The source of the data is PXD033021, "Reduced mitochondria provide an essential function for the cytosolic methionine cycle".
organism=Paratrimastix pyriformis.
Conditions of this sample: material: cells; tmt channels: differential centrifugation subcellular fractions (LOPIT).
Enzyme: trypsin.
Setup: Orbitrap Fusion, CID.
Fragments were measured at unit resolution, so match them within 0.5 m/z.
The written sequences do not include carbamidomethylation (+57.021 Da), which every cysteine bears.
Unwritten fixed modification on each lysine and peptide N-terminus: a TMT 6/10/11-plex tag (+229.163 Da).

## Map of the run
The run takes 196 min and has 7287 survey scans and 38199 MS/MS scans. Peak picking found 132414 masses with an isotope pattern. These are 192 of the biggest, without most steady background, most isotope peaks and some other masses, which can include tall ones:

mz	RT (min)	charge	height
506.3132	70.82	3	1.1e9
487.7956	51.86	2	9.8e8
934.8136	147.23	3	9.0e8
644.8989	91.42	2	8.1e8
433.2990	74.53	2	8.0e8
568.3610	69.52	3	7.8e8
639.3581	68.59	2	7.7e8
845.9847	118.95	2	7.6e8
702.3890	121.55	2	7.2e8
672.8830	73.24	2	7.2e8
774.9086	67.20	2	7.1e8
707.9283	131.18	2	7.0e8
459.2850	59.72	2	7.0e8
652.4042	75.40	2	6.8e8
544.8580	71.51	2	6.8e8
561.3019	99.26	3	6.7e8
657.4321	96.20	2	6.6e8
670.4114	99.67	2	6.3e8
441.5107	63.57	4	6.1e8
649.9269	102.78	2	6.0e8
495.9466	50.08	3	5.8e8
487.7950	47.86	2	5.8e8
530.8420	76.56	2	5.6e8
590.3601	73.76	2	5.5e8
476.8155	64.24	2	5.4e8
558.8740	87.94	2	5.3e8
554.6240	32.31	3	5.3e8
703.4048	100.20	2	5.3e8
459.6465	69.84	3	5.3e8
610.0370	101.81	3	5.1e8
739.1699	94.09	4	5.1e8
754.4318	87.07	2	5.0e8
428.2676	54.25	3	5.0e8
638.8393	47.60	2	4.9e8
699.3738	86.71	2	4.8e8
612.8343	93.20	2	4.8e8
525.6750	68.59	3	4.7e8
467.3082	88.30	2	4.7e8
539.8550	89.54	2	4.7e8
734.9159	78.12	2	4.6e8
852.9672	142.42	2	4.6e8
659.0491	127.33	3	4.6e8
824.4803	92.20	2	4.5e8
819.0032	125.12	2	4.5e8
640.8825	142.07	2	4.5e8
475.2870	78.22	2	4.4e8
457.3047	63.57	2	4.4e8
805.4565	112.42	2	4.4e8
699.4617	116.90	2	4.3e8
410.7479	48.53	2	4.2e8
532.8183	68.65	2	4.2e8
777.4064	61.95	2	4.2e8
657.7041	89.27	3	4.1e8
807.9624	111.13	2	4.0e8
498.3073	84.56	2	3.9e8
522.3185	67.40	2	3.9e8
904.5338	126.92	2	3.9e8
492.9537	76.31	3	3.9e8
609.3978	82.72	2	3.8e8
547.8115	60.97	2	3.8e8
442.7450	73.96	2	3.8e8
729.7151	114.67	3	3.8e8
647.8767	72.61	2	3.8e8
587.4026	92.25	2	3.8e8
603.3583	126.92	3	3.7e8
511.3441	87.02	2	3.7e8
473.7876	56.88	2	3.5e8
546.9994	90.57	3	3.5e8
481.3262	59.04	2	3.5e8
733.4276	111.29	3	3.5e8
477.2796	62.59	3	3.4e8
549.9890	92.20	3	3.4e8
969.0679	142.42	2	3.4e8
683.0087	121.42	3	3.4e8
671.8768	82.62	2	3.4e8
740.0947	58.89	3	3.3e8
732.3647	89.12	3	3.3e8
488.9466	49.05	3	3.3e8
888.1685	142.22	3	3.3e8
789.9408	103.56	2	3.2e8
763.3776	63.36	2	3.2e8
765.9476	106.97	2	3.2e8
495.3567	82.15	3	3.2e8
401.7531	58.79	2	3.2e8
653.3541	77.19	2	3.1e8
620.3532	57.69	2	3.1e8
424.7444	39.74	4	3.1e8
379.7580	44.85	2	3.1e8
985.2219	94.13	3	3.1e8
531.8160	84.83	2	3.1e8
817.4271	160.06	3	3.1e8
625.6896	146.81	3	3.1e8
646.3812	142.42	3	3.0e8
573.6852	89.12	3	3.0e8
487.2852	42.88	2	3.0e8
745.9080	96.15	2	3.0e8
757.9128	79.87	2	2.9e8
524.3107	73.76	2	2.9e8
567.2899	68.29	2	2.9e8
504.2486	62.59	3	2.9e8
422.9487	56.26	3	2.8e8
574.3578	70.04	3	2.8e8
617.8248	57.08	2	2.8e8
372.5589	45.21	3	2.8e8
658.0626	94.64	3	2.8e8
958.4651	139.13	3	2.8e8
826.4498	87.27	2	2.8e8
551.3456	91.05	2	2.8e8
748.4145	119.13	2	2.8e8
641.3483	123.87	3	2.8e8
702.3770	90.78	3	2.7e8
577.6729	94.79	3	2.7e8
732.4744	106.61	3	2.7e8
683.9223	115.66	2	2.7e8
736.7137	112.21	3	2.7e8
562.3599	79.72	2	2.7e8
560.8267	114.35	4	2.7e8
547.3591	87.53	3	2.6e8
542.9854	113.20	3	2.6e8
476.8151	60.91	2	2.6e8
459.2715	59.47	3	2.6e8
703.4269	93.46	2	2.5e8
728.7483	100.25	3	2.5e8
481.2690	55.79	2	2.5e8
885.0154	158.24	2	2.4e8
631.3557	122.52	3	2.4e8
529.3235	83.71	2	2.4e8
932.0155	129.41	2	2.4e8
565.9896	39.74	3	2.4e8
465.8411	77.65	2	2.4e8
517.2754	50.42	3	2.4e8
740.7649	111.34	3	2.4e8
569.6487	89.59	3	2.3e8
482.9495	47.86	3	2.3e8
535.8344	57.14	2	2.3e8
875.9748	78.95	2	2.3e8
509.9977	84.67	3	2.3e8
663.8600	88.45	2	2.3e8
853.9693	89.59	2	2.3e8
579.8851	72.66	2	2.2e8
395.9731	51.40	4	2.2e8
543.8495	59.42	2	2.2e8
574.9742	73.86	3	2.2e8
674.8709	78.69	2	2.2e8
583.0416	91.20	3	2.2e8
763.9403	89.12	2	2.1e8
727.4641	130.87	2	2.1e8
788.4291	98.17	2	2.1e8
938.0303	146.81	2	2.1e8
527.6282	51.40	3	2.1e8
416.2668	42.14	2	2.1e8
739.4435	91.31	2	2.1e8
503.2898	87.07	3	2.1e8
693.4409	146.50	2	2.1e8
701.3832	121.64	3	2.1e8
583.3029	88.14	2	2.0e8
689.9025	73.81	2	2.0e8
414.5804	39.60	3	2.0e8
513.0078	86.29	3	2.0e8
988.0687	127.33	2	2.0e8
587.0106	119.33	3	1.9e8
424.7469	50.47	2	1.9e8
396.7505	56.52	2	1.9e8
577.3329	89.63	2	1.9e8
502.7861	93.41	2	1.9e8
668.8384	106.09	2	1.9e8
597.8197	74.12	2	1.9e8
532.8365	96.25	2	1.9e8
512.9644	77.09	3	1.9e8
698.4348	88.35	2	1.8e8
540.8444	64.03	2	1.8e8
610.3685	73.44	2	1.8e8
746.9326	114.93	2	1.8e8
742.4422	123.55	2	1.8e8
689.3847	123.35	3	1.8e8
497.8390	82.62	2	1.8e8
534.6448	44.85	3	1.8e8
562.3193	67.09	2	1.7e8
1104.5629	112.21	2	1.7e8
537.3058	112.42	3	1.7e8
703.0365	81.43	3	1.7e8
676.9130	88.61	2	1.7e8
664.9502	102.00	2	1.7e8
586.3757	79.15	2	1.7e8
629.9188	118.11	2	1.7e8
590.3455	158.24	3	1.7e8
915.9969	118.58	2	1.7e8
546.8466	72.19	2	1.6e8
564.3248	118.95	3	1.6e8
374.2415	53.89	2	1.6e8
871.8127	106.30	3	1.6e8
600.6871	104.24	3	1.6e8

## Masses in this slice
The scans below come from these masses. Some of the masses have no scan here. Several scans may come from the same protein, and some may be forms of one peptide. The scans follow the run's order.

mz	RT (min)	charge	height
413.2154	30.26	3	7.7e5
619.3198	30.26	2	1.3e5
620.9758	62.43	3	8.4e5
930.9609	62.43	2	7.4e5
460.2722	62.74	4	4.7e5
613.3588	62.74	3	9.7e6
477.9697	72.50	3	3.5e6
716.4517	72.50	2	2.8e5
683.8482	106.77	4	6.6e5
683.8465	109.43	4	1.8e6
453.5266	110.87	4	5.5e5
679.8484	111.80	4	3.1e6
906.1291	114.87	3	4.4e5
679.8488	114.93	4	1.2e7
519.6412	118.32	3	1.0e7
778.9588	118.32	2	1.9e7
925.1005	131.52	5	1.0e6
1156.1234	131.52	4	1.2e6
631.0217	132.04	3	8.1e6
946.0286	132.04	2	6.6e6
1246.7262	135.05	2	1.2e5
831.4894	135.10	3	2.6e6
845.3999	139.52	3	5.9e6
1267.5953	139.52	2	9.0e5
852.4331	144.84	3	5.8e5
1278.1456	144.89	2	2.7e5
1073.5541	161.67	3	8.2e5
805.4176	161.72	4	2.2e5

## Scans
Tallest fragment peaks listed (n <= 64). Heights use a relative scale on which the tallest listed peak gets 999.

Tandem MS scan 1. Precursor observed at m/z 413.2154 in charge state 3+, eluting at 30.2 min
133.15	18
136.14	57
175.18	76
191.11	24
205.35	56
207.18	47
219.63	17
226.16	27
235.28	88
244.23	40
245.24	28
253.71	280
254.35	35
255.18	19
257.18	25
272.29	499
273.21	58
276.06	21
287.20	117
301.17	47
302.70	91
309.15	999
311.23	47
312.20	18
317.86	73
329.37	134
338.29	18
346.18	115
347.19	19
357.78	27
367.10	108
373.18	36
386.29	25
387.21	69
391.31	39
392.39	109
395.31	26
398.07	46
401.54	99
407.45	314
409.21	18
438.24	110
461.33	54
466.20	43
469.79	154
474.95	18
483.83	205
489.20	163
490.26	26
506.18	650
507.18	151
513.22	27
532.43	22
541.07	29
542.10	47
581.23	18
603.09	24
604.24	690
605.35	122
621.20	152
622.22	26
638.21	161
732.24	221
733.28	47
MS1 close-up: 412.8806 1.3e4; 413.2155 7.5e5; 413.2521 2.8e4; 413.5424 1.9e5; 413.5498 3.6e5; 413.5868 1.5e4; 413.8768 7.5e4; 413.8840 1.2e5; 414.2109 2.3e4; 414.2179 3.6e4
Marked peaks: 175.18 y1 +R | 272.29 y2 +P | 506.18 y4 +PH | 253.71 y4²⁺ | 317.86 y5²⁺ +Q | 329.37 b1 +V | 489.20 b2 +C | 604.24 b3 +D | 302.70 b3²⁺ | 732.24 b4 +Q | 483.83 b6²⁺ +PH | 532.43 b7²⁺ +P | 301.17 a1 | 407.45 precursor-H2O³⁺ | 490.26 b2 isotope | 507.18 y4 isotope | 605.35 b3 isotope | 733.28 b4 isotope
Best candidate: VCDQPHPR [99%]
From: Replication factor C subunit 2 (PAPYR_4959, A0ABQ8UL48)

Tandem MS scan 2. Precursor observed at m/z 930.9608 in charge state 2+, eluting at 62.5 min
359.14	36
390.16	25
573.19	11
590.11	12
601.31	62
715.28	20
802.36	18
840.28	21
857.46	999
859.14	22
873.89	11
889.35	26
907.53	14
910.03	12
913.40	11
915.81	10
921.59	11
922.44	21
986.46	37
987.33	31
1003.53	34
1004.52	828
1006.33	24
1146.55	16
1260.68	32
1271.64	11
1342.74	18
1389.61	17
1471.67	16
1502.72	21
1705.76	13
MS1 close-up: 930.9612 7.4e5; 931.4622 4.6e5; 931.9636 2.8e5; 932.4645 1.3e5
Marked peaks: 390.16 y3 +SQR | 857.46 y8 | 1260.68 y12 | 1502.72 y14 +IE | 359.14 b1 +E | 601.31 b3 +IE | 715.28 b4 +N | 802.36 b5 +S | 889.35 b6 +S | 1004.52 b7 +D | 1271.64 b10 +PGL | 1342.74 b11 +A | 1471.67 b12 +E | 840.28 y8-NH3 | 986.46 b7-H2O
Best candidate: EIENSSDPGLAESQR [99%]
From: Deoxynucleoside triphosphate triphosphohydrolase SAMHD1 (PAPYR_517, A0ABQ8UY94)

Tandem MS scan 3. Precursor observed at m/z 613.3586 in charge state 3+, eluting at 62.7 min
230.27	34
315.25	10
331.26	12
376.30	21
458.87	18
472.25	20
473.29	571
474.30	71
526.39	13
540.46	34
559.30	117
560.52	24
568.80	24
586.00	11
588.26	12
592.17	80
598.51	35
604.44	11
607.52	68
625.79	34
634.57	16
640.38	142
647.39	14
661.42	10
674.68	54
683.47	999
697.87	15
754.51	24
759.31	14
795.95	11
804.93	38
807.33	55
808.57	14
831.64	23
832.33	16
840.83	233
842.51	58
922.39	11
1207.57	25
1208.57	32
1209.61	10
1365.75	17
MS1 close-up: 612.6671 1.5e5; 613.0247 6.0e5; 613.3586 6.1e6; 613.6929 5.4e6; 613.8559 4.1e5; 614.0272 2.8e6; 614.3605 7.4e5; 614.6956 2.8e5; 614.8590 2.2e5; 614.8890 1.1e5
Marked peaks: 376.30 y1 +K | 473.29 y2 +P | 759.31 y5 +GND | 922.39 y6 +Y | 640.38 y7²⁺ +K | 754.51 y9²⁺ +LD | 559.30 b3 +TLD | 540.46 b5²⁺ +KY | 568.80 b6²⁺ +G | 625.79 b7²⁺ +N | 1365.75 b8 +D | 683.47 b8²⁺ | 607.52 precursor-H2O³⁺ | 474.30 y2 isotope
Best candidate: TLDKYGNDPK [99%]
From: Peptidyl-prolyl cis-trans isomerase (PAPYR_2271, A0ABQ8US09)

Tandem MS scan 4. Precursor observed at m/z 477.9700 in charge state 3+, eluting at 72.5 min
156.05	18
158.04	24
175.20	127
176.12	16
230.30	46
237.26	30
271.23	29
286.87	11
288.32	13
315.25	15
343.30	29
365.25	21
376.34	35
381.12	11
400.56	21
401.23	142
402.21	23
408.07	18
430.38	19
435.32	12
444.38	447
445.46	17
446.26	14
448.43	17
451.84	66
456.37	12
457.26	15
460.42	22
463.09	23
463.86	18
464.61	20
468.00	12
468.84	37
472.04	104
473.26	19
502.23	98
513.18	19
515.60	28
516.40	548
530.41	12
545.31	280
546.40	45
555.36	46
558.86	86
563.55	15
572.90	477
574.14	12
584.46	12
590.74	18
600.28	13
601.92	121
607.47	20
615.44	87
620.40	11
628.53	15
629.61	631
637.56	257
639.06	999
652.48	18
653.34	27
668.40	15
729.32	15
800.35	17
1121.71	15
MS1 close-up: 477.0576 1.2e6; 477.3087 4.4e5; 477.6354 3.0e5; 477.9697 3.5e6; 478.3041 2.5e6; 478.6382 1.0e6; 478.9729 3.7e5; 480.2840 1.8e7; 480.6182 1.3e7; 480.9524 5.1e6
Marked peaks: 175.20 y1 +R | 401.23 y3 +IL | 444.38 y5²⁺ +KE | 502.23 y6²⁺ +D | 343.30 b1 +L | 451.84 b4²⁺ +SDK | 516.40 b5²⁺ +E | 572.90 b6²⁺ +I | 629.61 b7²⁺ +L | 158.04 y1-NH3 | 271.23 y2-NH3 | 545.31 b3 or y7²⁺ | 472.04 precursor-H2O³⁺
Best candidate: LSDKEILR [95%]
From: Replication factor C subunit 2 (PAPYR_4959, A0ABQ8UL48)

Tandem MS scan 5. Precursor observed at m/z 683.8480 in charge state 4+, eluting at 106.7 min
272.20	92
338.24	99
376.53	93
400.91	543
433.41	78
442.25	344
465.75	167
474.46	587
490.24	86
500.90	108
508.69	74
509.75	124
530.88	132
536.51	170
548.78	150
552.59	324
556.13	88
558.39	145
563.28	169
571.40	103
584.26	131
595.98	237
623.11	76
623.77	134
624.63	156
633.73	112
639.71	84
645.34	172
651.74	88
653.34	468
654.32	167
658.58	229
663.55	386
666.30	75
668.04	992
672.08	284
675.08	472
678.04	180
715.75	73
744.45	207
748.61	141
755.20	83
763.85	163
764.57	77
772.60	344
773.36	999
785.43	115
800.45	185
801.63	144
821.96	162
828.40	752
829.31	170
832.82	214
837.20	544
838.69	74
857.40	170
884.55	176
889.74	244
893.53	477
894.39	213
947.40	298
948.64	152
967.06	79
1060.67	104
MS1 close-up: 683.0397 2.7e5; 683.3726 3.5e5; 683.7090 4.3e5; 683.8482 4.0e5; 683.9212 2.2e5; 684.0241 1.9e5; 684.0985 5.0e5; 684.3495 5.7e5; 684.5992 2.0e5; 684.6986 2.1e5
Marked peaks: 490.24 y3 +GGK | 465.75 y7²⁺ | 658.58 y10²⁺ +FTH | 715.75 y11²⁺ +D | 744.45 y12²⁺ +G | 773.36 y13²⁺ +G | 837.20 y14²⁺ +Q | 893.53 y15²⁺ +I | 967.06 y16²⁺ +M[+15.9949] | 442.25 b2 +VI | 653.34 b4 +PN | 800.45 b5 +F | 947.40 b6 +M[+15.9949] | 1060.67 b7 +I | 651.74 b10²⁺ +QGG | 654.32 b4 isotope
Best candidate: VIPNFM[+15.9949]IQGGDFTHHN[+0.9840]GMGGK [95%]
From: Peptidyl-prolyl cis-trans isomerase (PAPYR_2271, A0ABQ8US09)

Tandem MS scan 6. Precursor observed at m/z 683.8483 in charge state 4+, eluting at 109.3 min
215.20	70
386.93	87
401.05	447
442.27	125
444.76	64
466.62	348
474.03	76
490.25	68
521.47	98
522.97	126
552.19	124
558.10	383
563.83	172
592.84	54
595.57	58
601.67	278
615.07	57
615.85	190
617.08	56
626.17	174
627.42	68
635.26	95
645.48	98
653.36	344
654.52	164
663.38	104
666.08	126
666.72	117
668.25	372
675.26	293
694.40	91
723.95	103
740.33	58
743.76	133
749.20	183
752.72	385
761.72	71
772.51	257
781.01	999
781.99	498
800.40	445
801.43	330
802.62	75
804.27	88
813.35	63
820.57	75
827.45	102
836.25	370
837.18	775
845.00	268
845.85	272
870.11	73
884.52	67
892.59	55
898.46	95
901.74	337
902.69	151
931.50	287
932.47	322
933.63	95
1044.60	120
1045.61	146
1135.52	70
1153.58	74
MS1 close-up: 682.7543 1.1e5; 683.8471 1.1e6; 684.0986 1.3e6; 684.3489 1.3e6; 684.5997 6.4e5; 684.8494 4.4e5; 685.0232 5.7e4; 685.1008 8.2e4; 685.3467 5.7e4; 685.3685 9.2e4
The same precursor as scan 5, but 3 min later. A modification may sit on another residue here, which would move the fragments between the two sites. Recurring here: scan 5's b2, b4, b5 and y3.
Marked peaks: 490.25 y3 +GGK | 694.40 y5 +GM[+15.9949] | 474.03 y7²⁺ +HN[+0.9840] | 592.84 y9²⁺ +TH | 666.72 y10²⁺ +F | 444.76 y10³⁺ | 723.95 y11²⁺ +D | 752.72 y12²⁺ +G | 781.01 y13²⁺ +G | 845.00 y14²⁺ +Q | 563.83 y14³⁺ | 901.74 y15²⁺ +I | 442.27 b2 +VI | 653.36 b4 +PN | 800.40 b5 +F | 931.50 b6 +M | 1044.60 b7 +I | 522.97 b7²⁺ | 892.59 y15-H2O²⁺ | 654.52 b4 isotope
Best candidate: VIPNFMIQGGDFTHHN[+0.9840]GM[+15.9949]GGK [95%]
From: Peptidyl-prolyl cis-trans isomerase (PAPYR_2271, A0ABQ8US09)

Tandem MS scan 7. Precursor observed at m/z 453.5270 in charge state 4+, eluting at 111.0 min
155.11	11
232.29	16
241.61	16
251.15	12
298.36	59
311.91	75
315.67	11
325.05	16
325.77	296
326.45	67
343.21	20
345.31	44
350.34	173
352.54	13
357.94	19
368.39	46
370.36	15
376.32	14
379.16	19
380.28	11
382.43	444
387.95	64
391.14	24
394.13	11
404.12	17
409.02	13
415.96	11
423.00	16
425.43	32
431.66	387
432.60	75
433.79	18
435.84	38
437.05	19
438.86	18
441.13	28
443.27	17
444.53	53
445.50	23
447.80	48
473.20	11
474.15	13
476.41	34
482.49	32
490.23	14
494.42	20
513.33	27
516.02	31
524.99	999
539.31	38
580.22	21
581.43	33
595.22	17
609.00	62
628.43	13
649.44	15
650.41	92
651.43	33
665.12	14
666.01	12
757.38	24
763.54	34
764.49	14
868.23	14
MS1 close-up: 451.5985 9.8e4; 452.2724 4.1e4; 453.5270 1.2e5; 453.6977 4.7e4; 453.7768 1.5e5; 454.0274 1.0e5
Marked peaks: 345.31 y3 +IGR | 482.49 y4 +H | 298.36 y5²⁺ +L | 447.80 y8²⁺ +LGE | 476.41 y9²⁺ +G | 524.99 y10²⁺ +P | 350.34 y10³⁺ | 581.43 y11²⁺ +L | 343.21 b1 +I | 513.33 b3 +LG | 650.41 b4 +H | 325.77 b4²⁺ | 763.54 b5 +L | 609.00 b10²⁺ | 382.43 b5²⁺ or y7-H2O²⁺ | 651.43 b4 isotope | 764.49 b5 isotope
Best candidate: ILGHLPGLGELHIGR [99%]
From: Deoxynucleoside triphosphate triphosphohydrolase SAMHD1 (PAPYR_517, A0ABQ8UY94)

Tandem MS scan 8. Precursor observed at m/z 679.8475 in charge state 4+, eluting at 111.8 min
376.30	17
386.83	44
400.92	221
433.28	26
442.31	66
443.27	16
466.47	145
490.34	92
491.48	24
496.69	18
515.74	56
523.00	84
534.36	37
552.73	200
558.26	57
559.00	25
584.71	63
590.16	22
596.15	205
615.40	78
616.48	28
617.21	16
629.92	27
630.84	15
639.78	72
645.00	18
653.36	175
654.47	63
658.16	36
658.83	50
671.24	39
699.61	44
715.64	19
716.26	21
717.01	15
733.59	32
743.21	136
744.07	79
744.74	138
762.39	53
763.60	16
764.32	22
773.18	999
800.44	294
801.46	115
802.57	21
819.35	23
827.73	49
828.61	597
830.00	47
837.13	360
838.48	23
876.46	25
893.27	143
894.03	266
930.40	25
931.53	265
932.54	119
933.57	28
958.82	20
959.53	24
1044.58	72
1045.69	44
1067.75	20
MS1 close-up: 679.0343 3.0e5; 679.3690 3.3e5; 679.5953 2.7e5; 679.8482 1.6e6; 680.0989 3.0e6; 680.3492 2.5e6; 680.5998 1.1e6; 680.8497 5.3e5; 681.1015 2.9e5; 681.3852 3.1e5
Relative to scan 5, this peptide measures about 16.00 Da lighter. Shared peaks include that scan's b2, b4, b5, y3, y12²⁺, y13²⁺, y14²⁺ and y15²⁺. Moved by the same mass: scan 5's b6 to 931.53, b7 to 1044.58.
Marked peaks: 376.30 y1 +K | 433.28 y2 +G | 490.34 y3 +G | 930.40 y7 | 744.74 y12²⁺ | 773.18 y13²⁺ +G | 837.13 y14²⁺ +Q | 893.27 y15²⁺ +I | 596.15 y15³⁺ | 442.31 b2 +VI | 653.36 b4 +PN | 800.44 b5 +F | 400.92 b5²⁺ | 931.53 b6 +M | 466.47 b6²⁺ | 1044.58 b7 +I | 523.00 b7²⁺ | 894.03 b14²⁺ | 743.21 b18³⁺ | 443.27 b2 isotope | 491.48 y3 isotope | 654.47 b4 isotope | 801.46 b5 isotope | 932.54 b6 isotope | 1045.69 b7 isotope
Best candidate: VIPNFMIQGGDFTHHN[+0.9840]GMGGK [90%]
From: Peptidyl-prolyl cis-trans isomerase (PAPYR_2271, A0ABQ8US09)

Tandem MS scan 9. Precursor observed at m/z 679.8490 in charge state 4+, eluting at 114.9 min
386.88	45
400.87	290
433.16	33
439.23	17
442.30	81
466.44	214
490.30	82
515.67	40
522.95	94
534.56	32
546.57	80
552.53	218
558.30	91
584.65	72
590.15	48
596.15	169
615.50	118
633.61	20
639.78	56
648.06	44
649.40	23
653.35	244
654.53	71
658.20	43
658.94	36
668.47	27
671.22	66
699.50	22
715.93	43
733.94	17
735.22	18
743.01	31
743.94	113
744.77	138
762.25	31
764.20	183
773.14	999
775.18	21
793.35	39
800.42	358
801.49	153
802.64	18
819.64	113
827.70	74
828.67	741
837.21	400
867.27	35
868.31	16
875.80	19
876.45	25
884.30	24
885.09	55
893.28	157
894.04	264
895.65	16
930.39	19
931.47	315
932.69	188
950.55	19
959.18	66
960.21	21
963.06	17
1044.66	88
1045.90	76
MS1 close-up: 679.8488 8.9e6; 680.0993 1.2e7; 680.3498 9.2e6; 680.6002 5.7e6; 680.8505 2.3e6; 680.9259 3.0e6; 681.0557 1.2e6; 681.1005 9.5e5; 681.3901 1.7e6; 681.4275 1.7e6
The same precursor as scan 8, but 3 min later. Shared peaks include that scan's b14²⁺, y3, y7, y12²⁺, y13²⁺, y14²⁺, y15²⁺ and y15³⁺.
Marked peaks: 490.30 y3 +GGK | 793.35 y6 +N[+0.9840]GM | 930.39 y7 +H | 658.20 y10²⁺ +FTH | 715.93 y11²⁺ +D | 744.77 y12²⁺ +G | 773.14 y13²⁺ +G | 837.21 y14²⁺ +Q | 558.30 y14³⁺ | 893.28 y15²⁺ +I | 596.15 y15³⁺ | 442.30 b2 +VI | 653.35 b4 +PN | 800.42 b5 +F | 400.87 b5²⁺ | 931.47 b6 +M | 1044.66 b7 +I | 522.95 b7²⁺ | 615.50 b9²⁺ +QG | 894.04 b14²⁺ | 654.53 b4 isotope | 801.49 b5 isotope
Best candidate: VIPNFMIQGGDFTHHN[+0.9840]GMGGK [90%]
From: Peptidyl-prolyl cis-trans isomerase (PAPYR_2271, A0ABQ8US09)

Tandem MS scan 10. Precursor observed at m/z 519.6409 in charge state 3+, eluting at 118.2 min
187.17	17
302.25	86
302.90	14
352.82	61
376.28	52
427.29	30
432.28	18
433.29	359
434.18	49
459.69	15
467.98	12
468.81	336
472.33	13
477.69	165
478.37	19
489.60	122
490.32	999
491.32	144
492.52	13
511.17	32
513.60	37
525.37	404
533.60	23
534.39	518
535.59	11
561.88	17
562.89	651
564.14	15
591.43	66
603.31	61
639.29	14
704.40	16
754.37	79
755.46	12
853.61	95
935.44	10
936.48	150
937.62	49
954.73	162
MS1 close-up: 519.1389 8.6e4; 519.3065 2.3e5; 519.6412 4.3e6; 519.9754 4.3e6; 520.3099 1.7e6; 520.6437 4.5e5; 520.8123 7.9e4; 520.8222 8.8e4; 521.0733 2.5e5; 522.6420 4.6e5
Marked peaks: 376.28 y1 +K | 433.29 y2 +G | 490.32 y3 +G | 603.31 y4 +I | 302.25 y4²⁺ | 352.82 y5²⁺ +T | 533.60 y8²⁺ +FDV | 754.37 b4 | 853.61 b5 +V | 427.29 b5²⁺ | 477.69 b6²⁺ +T | 534.39 b7²⁺ +I | 562.89 b8²⁺ +G | 591.43 b9²⁺ +G | 936.48 b6-H2O | 468.81 b6-H2O²⁺ | 525.37 b7-H2O²⁺ | 513.60 precursor-H2O³⁺ | 434.18 y2 isotope | 491.32 y3 isotope | 755.46 b4 isotope | 937.62 b6-H2O isotope
Best candidate: VYFDVTIGGK [99%]
From: Peptidyl-prolyl cis-trans isomerase (PAPYR_2271, A0ABQ8US09)

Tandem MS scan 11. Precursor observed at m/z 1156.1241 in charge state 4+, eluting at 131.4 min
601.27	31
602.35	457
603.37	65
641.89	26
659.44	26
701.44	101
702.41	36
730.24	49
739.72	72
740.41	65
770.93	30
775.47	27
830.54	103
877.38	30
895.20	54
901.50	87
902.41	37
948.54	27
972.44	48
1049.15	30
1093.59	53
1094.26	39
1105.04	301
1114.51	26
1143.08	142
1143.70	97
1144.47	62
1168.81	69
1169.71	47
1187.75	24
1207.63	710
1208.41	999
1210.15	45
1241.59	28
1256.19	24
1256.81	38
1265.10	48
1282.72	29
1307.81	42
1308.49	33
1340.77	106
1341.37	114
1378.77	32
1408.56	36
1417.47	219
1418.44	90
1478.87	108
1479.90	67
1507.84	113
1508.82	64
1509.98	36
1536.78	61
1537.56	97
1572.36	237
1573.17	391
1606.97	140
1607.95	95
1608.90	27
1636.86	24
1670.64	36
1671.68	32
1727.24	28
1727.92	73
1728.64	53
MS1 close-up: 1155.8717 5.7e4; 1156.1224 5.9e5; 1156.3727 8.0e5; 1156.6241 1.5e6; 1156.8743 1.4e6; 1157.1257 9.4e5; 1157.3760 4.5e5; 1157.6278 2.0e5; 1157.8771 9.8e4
Marked peaks: 602.35 y3 +PEK | 701.44 y4 +V | 830.54 y5 +E | 901.50 y6 +A | 1168.81 y9 +PVA | 1282.72 y10 +N | 641.89 y10²⁺ | 1478.87 y12 +PV | 775.47 y13²⁺ +A | 895.20 y16²⁺ +PAA | 1105.04 y20²⁺ | 1114.51 b6 | 770.93 b10²⁺ | 1093.59 b16²⁺ | 1143.08 b17²⁺ +V | 1207.63 b18²⁺ +E | 1256.19 b19²⁺ +P | 1417.47 b22²⁺ +PPQ | 1536.78 b25²⁺ +PAA | 1572.36 b26²⁺ +A | 603.37 y3 isotope | 702.41 y4 isotope | 902.41 y6 isotope | 1169.71 y9 isotope | 1479.90 y12 isotope
Best candidate: SDKPVEDVVIADCGELVEPPPQPAAAPVNPVAAEVPEK [90%]
From: Peptidyl-prolyl cis-trans isomerase (PAPYR_2271, A0ABQ8US09)

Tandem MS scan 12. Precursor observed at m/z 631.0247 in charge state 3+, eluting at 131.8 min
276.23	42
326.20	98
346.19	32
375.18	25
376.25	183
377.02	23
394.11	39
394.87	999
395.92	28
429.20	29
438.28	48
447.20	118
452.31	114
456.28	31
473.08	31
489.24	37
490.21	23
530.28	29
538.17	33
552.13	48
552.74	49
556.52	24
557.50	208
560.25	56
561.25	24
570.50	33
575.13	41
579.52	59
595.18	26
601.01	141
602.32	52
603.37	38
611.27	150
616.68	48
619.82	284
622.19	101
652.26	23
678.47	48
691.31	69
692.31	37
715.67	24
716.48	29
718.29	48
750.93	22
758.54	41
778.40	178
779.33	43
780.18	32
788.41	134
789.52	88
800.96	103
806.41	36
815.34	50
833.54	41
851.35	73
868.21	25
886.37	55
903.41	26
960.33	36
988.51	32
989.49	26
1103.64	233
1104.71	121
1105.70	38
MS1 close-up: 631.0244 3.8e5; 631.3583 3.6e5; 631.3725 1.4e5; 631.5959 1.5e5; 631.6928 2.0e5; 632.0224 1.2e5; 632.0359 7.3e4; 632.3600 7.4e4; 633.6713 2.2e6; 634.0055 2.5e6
Marked peaks: 376.25 y1 +K | 447.20 y2 +A | 691.31 y4 +PF | 788.41 y5 +P | 394.87 y5²⁺ | 903.41 y6 +D | 452.31 y6²⁺ | 557.50 y8²⁺ +PL | 489.24 b2 +QM | 560.25 b3 +A | 778.40 b5 +AF | 438.28 b6²⁺ +P | 988.51 b7 +L | 1103.64 b8 +D | 601.01 b9²⁺ +P | 561.25 b3 isotope | 692.31 y4 isotope | 779.33 b5 isotope | 789.52 y5 isotope | 1104.71 b8 isotope
Best candidate: QMAAFPLDPPFAK [99%]
From: RNA helicase (PAPYR_2425, A0ABQ8UQD0)

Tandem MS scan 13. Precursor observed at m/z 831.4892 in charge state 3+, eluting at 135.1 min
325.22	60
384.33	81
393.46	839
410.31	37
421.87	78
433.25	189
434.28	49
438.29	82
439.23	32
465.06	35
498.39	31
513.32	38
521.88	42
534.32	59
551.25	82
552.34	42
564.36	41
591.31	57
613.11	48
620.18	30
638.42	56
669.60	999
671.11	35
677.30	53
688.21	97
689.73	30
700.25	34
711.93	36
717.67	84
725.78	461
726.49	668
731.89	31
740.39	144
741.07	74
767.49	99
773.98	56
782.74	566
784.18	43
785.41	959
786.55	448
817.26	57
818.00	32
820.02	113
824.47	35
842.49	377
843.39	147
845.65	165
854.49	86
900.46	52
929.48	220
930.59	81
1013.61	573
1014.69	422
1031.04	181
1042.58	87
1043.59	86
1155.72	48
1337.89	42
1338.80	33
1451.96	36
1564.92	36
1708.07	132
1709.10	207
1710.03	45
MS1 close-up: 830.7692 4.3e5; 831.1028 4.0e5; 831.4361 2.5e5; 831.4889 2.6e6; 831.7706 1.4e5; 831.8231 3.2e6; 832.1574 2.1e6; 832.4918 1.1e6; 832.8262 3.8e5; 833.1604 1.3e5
Marked peaks: 433.25 y2 +GK | 534.32 y3 +T | 591.31 y4 +G | 688.21 y5 +P | 785.41 y6 +P | 393.46 y6²⁺ | 842.49 y7 +G | 421.87 y7²⁺ | 929.48 y8 +S | 1042.58 y9 +L | 521.88 y9²⁺ | 1155.72 y10 +I | 740.39 y13²⁺ +PNL | 513.32 b3 +VIA | 900.46 b7 | 1013.61 b8 +I | 613.11 b10²⁺ +PN | 669.60 b11²⁺ +L | 725.78 b12²⁺ +I | 782.74 b13²⁺ +L | 1708.07 b15 +SG | 1031.04 b19²⁺ | 767.49 y6-H2O | 824.47 y7-H2O | 845.65 b15-H2O²⁺ or y15-NH3²⁺ | 854.49 b15²⁺ or y15²⁺ | 434.28 y2 isotope | 786.55 y6 isotope | 843.39 y7 isotope | 930.59 y8 isotope | 1014.69 b8 isotope
Best candidate: VIASEGNIPNLILSGPPGTGK [98%]
From: Replication factor C subunit 2 (PAPYR_4959, A0ABQ8UL48)

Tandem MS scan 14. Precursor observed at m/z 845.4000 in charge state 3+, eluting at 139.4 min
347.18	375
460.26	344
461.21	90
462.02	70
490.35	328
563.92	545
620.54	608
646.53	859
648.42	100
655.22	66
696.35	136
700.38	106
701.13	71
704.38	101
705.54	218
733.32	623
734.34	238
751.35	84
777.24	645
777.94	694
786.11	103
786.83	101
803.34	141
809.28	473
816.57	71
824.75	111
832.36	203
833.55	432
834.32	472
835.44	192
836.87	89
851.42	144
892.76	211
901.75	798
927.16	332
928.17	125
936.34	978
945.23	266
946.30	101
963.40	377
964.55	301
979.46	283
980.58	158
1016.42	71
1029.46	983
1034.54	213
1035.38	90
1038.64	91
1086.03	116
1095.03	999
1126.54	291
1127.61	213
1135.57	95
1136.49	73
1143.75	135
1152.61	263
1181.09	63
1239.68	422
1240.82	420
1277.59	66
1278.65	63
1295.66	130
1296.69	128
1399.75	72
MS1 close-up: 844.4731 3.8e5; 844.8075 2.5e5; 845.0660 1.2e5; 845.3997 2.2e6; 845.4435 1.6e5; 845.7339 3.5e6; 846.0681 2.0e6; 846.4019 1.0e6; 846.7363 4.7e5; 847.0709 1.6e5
Marked peaks: 347.18 y3 +DGR | 460.26 y4 +L | 646.53 y5 +W | 733.32 y6 +S | 834.32 y7 +T | 963.40 y8 +E | 1034.54 y9 +A | 1135.57 y10 +T | 1295.66 y11 +C | 648.42 y11²⁺ | 704.38 b5 | 832.36 b6 +Q | 979.46 b7 +F | 1126.54 b8 +F | 1239.68 b9 +I | 1399.75 b10 +C | 700.38 b10²⁺ | 751.35 b11²⁺ +T | 786.83 b12²⁺ +A | 901.75 b14²⁺ +ET | 945.23 b15²⁺ +S | 1016.42 y9-H2O | 1277.59 y11-H2O | 461.21 y4 isotope | 734.34 y6 isotope | 835.44 y7 isotope | 980.58 b7 isotope | 1035.38 y9 isotope | 1127.61 b8 isotope | 1136.49 y10 isotope | 1278.65 y11-H2O isotope | 1296.69 y11 isotope
Best candidate: DTNGSQFFICTAETSWLDGR [99%]
From: Peptidyl-prolyl cis-trans isomerase (PAPYR_2271, A0ABQ8US09)

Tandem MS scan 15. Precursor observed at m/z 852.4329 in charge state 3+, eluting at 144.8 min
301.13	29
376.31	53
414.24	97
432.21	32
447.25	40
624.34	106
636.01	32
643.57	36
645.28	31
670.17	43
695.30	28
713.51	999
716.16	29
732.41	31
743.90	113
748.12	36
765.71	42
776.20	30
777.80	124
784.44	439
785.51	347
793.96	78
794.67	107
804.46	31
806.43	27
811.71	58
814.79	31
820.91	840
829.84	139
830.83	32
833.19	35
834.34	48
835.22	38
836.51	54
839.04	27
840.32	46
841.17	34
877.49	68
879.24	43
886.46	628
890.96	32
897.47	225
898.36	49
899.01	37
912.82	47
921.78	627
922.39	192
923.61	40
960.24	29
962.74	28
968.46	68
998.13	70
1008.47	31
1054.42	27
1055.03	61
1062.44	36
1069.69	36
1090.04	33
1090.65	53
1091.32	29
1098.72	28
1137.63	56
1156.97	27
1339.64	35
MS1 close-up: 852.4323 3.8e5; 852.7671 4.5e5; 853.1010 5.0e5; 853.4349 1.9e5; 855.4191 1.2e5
Marked peaks: 432.21 y4 | 713.51 y7 +PLA | 784.44 y8 +A | 897.47 y9 +L | 968.46 y10 +A | 1069.69 y11 +T | 839.04 y16²⁺ | 301.13 b1 +A | 645.28 b4 +DQT | 732.41 b5 +S | 1008.47 b7 +FE | 1137.63 b8 +E | 1339.64 b10 +SD | 743.90 b11²⁺ +F | 794.67 b12²⁺ +T | 829.84 b13²⁺ +A | 886.46 b14²⁺ +L | 921.78 b15²⁺ +A | 414.24 y4-H2O | 820.91 b13-H2O²⁺ | 898.36 y9 isotope
Best candidate: ADQTSFEESDFTALAPLAGSLR [99%]
From: Deoxynucleoside triphosphate triphosphohydrolase SAMHD1 (PAPYR_517, A0ABQ8UY94)

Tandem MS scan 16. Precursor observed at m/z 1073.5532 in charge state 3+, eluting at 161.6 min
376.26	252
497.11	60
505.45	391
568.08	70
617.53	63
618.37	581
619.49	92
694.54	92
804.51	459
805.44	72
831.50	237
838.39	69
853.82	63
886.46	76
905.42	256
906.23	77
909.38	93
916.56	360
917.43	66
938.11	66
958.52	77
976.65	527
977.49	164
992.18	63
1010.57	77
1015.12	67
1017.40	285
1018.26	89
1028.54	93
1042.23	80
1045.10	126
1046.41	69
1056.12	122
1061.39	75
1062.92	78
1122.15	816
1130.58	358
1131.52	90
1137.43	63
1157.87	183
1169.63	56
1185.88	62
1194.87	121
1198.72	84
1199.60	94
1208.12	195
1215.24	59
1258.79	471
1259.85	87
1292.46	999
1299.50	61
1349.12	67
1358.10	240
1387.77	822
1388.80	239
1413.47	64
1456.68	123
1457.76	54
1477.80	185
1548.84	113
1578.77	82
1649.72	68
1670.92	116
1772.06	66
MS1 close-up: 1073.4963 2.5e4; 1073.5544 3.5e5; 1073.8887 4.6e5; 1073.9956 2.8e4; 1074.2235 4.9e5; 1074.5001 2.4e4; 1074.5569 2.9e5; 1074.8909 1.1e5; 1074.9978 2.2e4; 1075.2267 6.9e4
Marked peaks: 376.26 y1 +K | 505.45 y2 +E | 618.37 y3 +I | 804.51 y4 +W | 905.42 y5 +T | 976.65 y6 +A | 1548.84 y11 | 916.56 y14²⁺ +PSV | 1045.10 y16²⁺ +QE | 1194.87 y18²⁺ +WI | 831.50 b4 | 1017.40 b5 +W | 1130.58 b6 +I | 1258.79 b7 +Q | 1387.77 b8 +E | 694.54 b8²⁺ | 1670.92 b11 +PSV | 1772.06 b12 +T | 886.46 b12²⁺ | 1122.15 b16²⁺ | 1157.87 b17²⁺ +A | 1208.12 b18²⁺ +T | 1358.10 b20²⁺ +WI | 958.52 y6-H2O | 1292.46 b19-H2O²⁺ | 1413.47 b21-H2O²⁺ | 619.49 y3 isotope | 805.44 y4 isotope | 906.23 y5 isotope | 977.49 y6 isotope | 1018.26 b5 isotope | 1131.52 b6 isotope | 1259.85 b7 isotope | 1388.80 b8 isotope
Best candidate: QYFYWIQEPSVTDEQVATWIEK [99%]
From: Proteasomal ubiquitin receptor ADRM1 (PAPYR_10377, A0ABQ8U638)

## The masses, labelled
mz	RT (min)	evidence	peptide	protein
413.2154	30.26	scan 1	VCDQPHPR	Replication factor C subunit 2 (A0ABQ8UL48)
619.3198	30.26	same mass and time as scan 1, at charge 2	VCDQPHPR	Replication factor C subunit 2 (A0ABQ8UL48)
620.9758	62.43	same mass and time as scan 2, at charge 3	EIENSSDPGLAESQR	Deoxynucleoside triphosphate triphosphohydrolase SAMHD1 (A0ABQ8UY94)
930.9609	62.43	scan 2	EIENSSDPGLAESQR	Deoxynucleoside triphosphate triphosphohydrolase SAMHD1 (A0ABQ8UY94)
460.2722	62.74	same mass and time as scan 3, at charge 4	TLDKYGNDPK	Peptidyl-prolyl cis-trans isomerase (A0ABQ8US09)
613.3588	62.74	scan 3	TLDKYGNDPK	Peptidyl-prolyl cis-trans isomerase (A0ABQ8US09)
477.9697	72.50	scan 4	LSDKEILR	Replication factor C subunit 2 (A0ABQ8UL48)
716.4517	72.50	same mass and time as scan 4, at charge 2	LSDKEILR	Replication factor C subunit 2 (A0ABQ8UL48)
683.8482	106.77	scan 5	VIPNFM[+15.9949]IQGGDFTHHN[+0.9840]GMGGK	Peptidyl-prolyl cis-trans isomerase (A0ABQ8US09)
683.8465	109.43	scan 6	VIPNFMIQGGDFTHHN[+0.9840]GM[+15.9949]GGK	Peptidyl-prolyl cis-trans isomerase (A0ABQ8US09)
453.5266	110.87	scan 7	ILGHLPGLGELHIGR	Deoxynucleoside triphosphate triphosphohydrolase SAMHD1 (A0ABQ8UY94)
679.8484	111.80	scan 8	VIPNFMIQGGDFTHHN[+0.9840]GMGGK	Peptidyl-prolyl cis-trans isomerase (A0ABQ8US09)
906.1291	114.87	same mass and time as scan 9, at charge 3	VIPNFMIQGGDFTHHN[+0.9840]GMGGK	Peptidyl-prolyl cis-trans isomerase (A0ABQ8US09)
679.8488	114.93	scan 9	VIPNFMIQGGDFTHHN[+0.9840]GMGGK	Peptidyl-prolyl cis-trans isomerase (A0ABQ8US09)
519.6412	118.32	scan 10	VYFDVTIGGK	Peptidyl-prolyl cis-trans isomerase (A0ABQ8US09)
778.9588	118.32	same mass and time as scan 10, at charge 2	VYFDVTIGGK	Peptidyl-prolyl cis-trans isomerase (A0ABQ8US09)
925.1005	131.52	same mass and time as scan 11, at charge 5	SDKPVEDVVIADCGELVEPPPQPAAAPVNPVAAEVPEK	Peptidyl-prolyl cis-trans isomerase (A0ABQ8US09)
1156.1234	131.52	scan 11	SDKPVEDVVIADCGELVEPPPQPAAAPVNPVAAEVPEK	Peptidyl-prolyl cis-trans isomerase (A0ABQ8US09)
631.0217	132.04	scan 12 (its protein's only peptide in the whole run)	QMAAFPLDPPFAK	RNA helicase (A0ABQ8UQD0) (rests on one peptide)
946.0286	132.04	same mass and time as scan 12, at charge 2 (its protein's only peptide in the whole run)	QMAAFPLDPPFAK	RNA helicase (A0ABQ8UQD0) (rests on one peptide)
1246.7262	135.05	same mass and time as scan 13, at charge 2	VIASEGNIPNLILSGPPGTGK	Replication factor C subunit 2 (A0ABQ8UL48)
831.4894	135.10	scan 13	VIASEGNIPNLILSGPPGTGK	Replication factor C subunit 2 (A0ABQ8UL48)
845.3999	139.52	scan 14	DTNGSQFFICTAETSWLDGR	Peptidyl-prolyl cis-trans isomerase (A0ABQ8US09)
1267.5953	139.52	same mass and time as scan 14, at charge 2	DTNGSQFFICTAETSWLDGR	Peptidyl-prolyl cis-trans isomerase (A0ABQ8US09)
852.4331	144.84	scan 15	ADQTSFEESDFTALAPLAGSLR	Deoxynucleoside triphosphate triphosphohydrolase SAMHD1 (A0ABQ8UY94)
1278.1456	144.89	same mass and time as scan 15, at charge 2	ADQTSFEESDFTALAPLAGSLR	Deoxynucleoside triphosphate triphosphohydrolase SAMHD1 (A0ABQ8UY94)
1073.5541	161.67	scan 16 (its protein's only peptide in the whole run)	QYFYWIQEPSVTDEQVATWIEK	Proteasomal ubiquitin receptor ADRM1 (A0ABQ8U638) (rests on one peptide)
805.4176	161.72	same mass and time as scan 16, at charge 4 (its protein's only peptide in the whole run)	QYFYWIQEPSVTDEQVATWIEK	Proteasomal ubiquitin receptor ADRM1 (A0ABQ8U638) (rests on one peptide)

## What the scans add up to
- Scans 1, 4 and 13: 3 peptides of Replication factor C subunit 2 (PAPYR_4959, A0ABQ8UL48). These scans cover residues 1798-1818, 1929-1936 and 1990-1997 of its 2144 residues.
- Scans 2, 7 and 15: 3 peptides of Deoxynucleoside triphosphate triphosphohydrolase SAMHD1 (PAPYR_517, A0ABQ8UY94). These scans cover residues 351-365, 824-838 and 863-884 of its 1389 residues.
- Scans 3, 5, 6, 8, 9, 10, 11 and 14: 5 peptides of Peptidyl-prolyl cis-trans isomerase (PAPYR_2271, A0ABQ8US09). These scans cover residues 34-43, 51-60, 101-121, 151-170 and 194-231 of its 233 residues.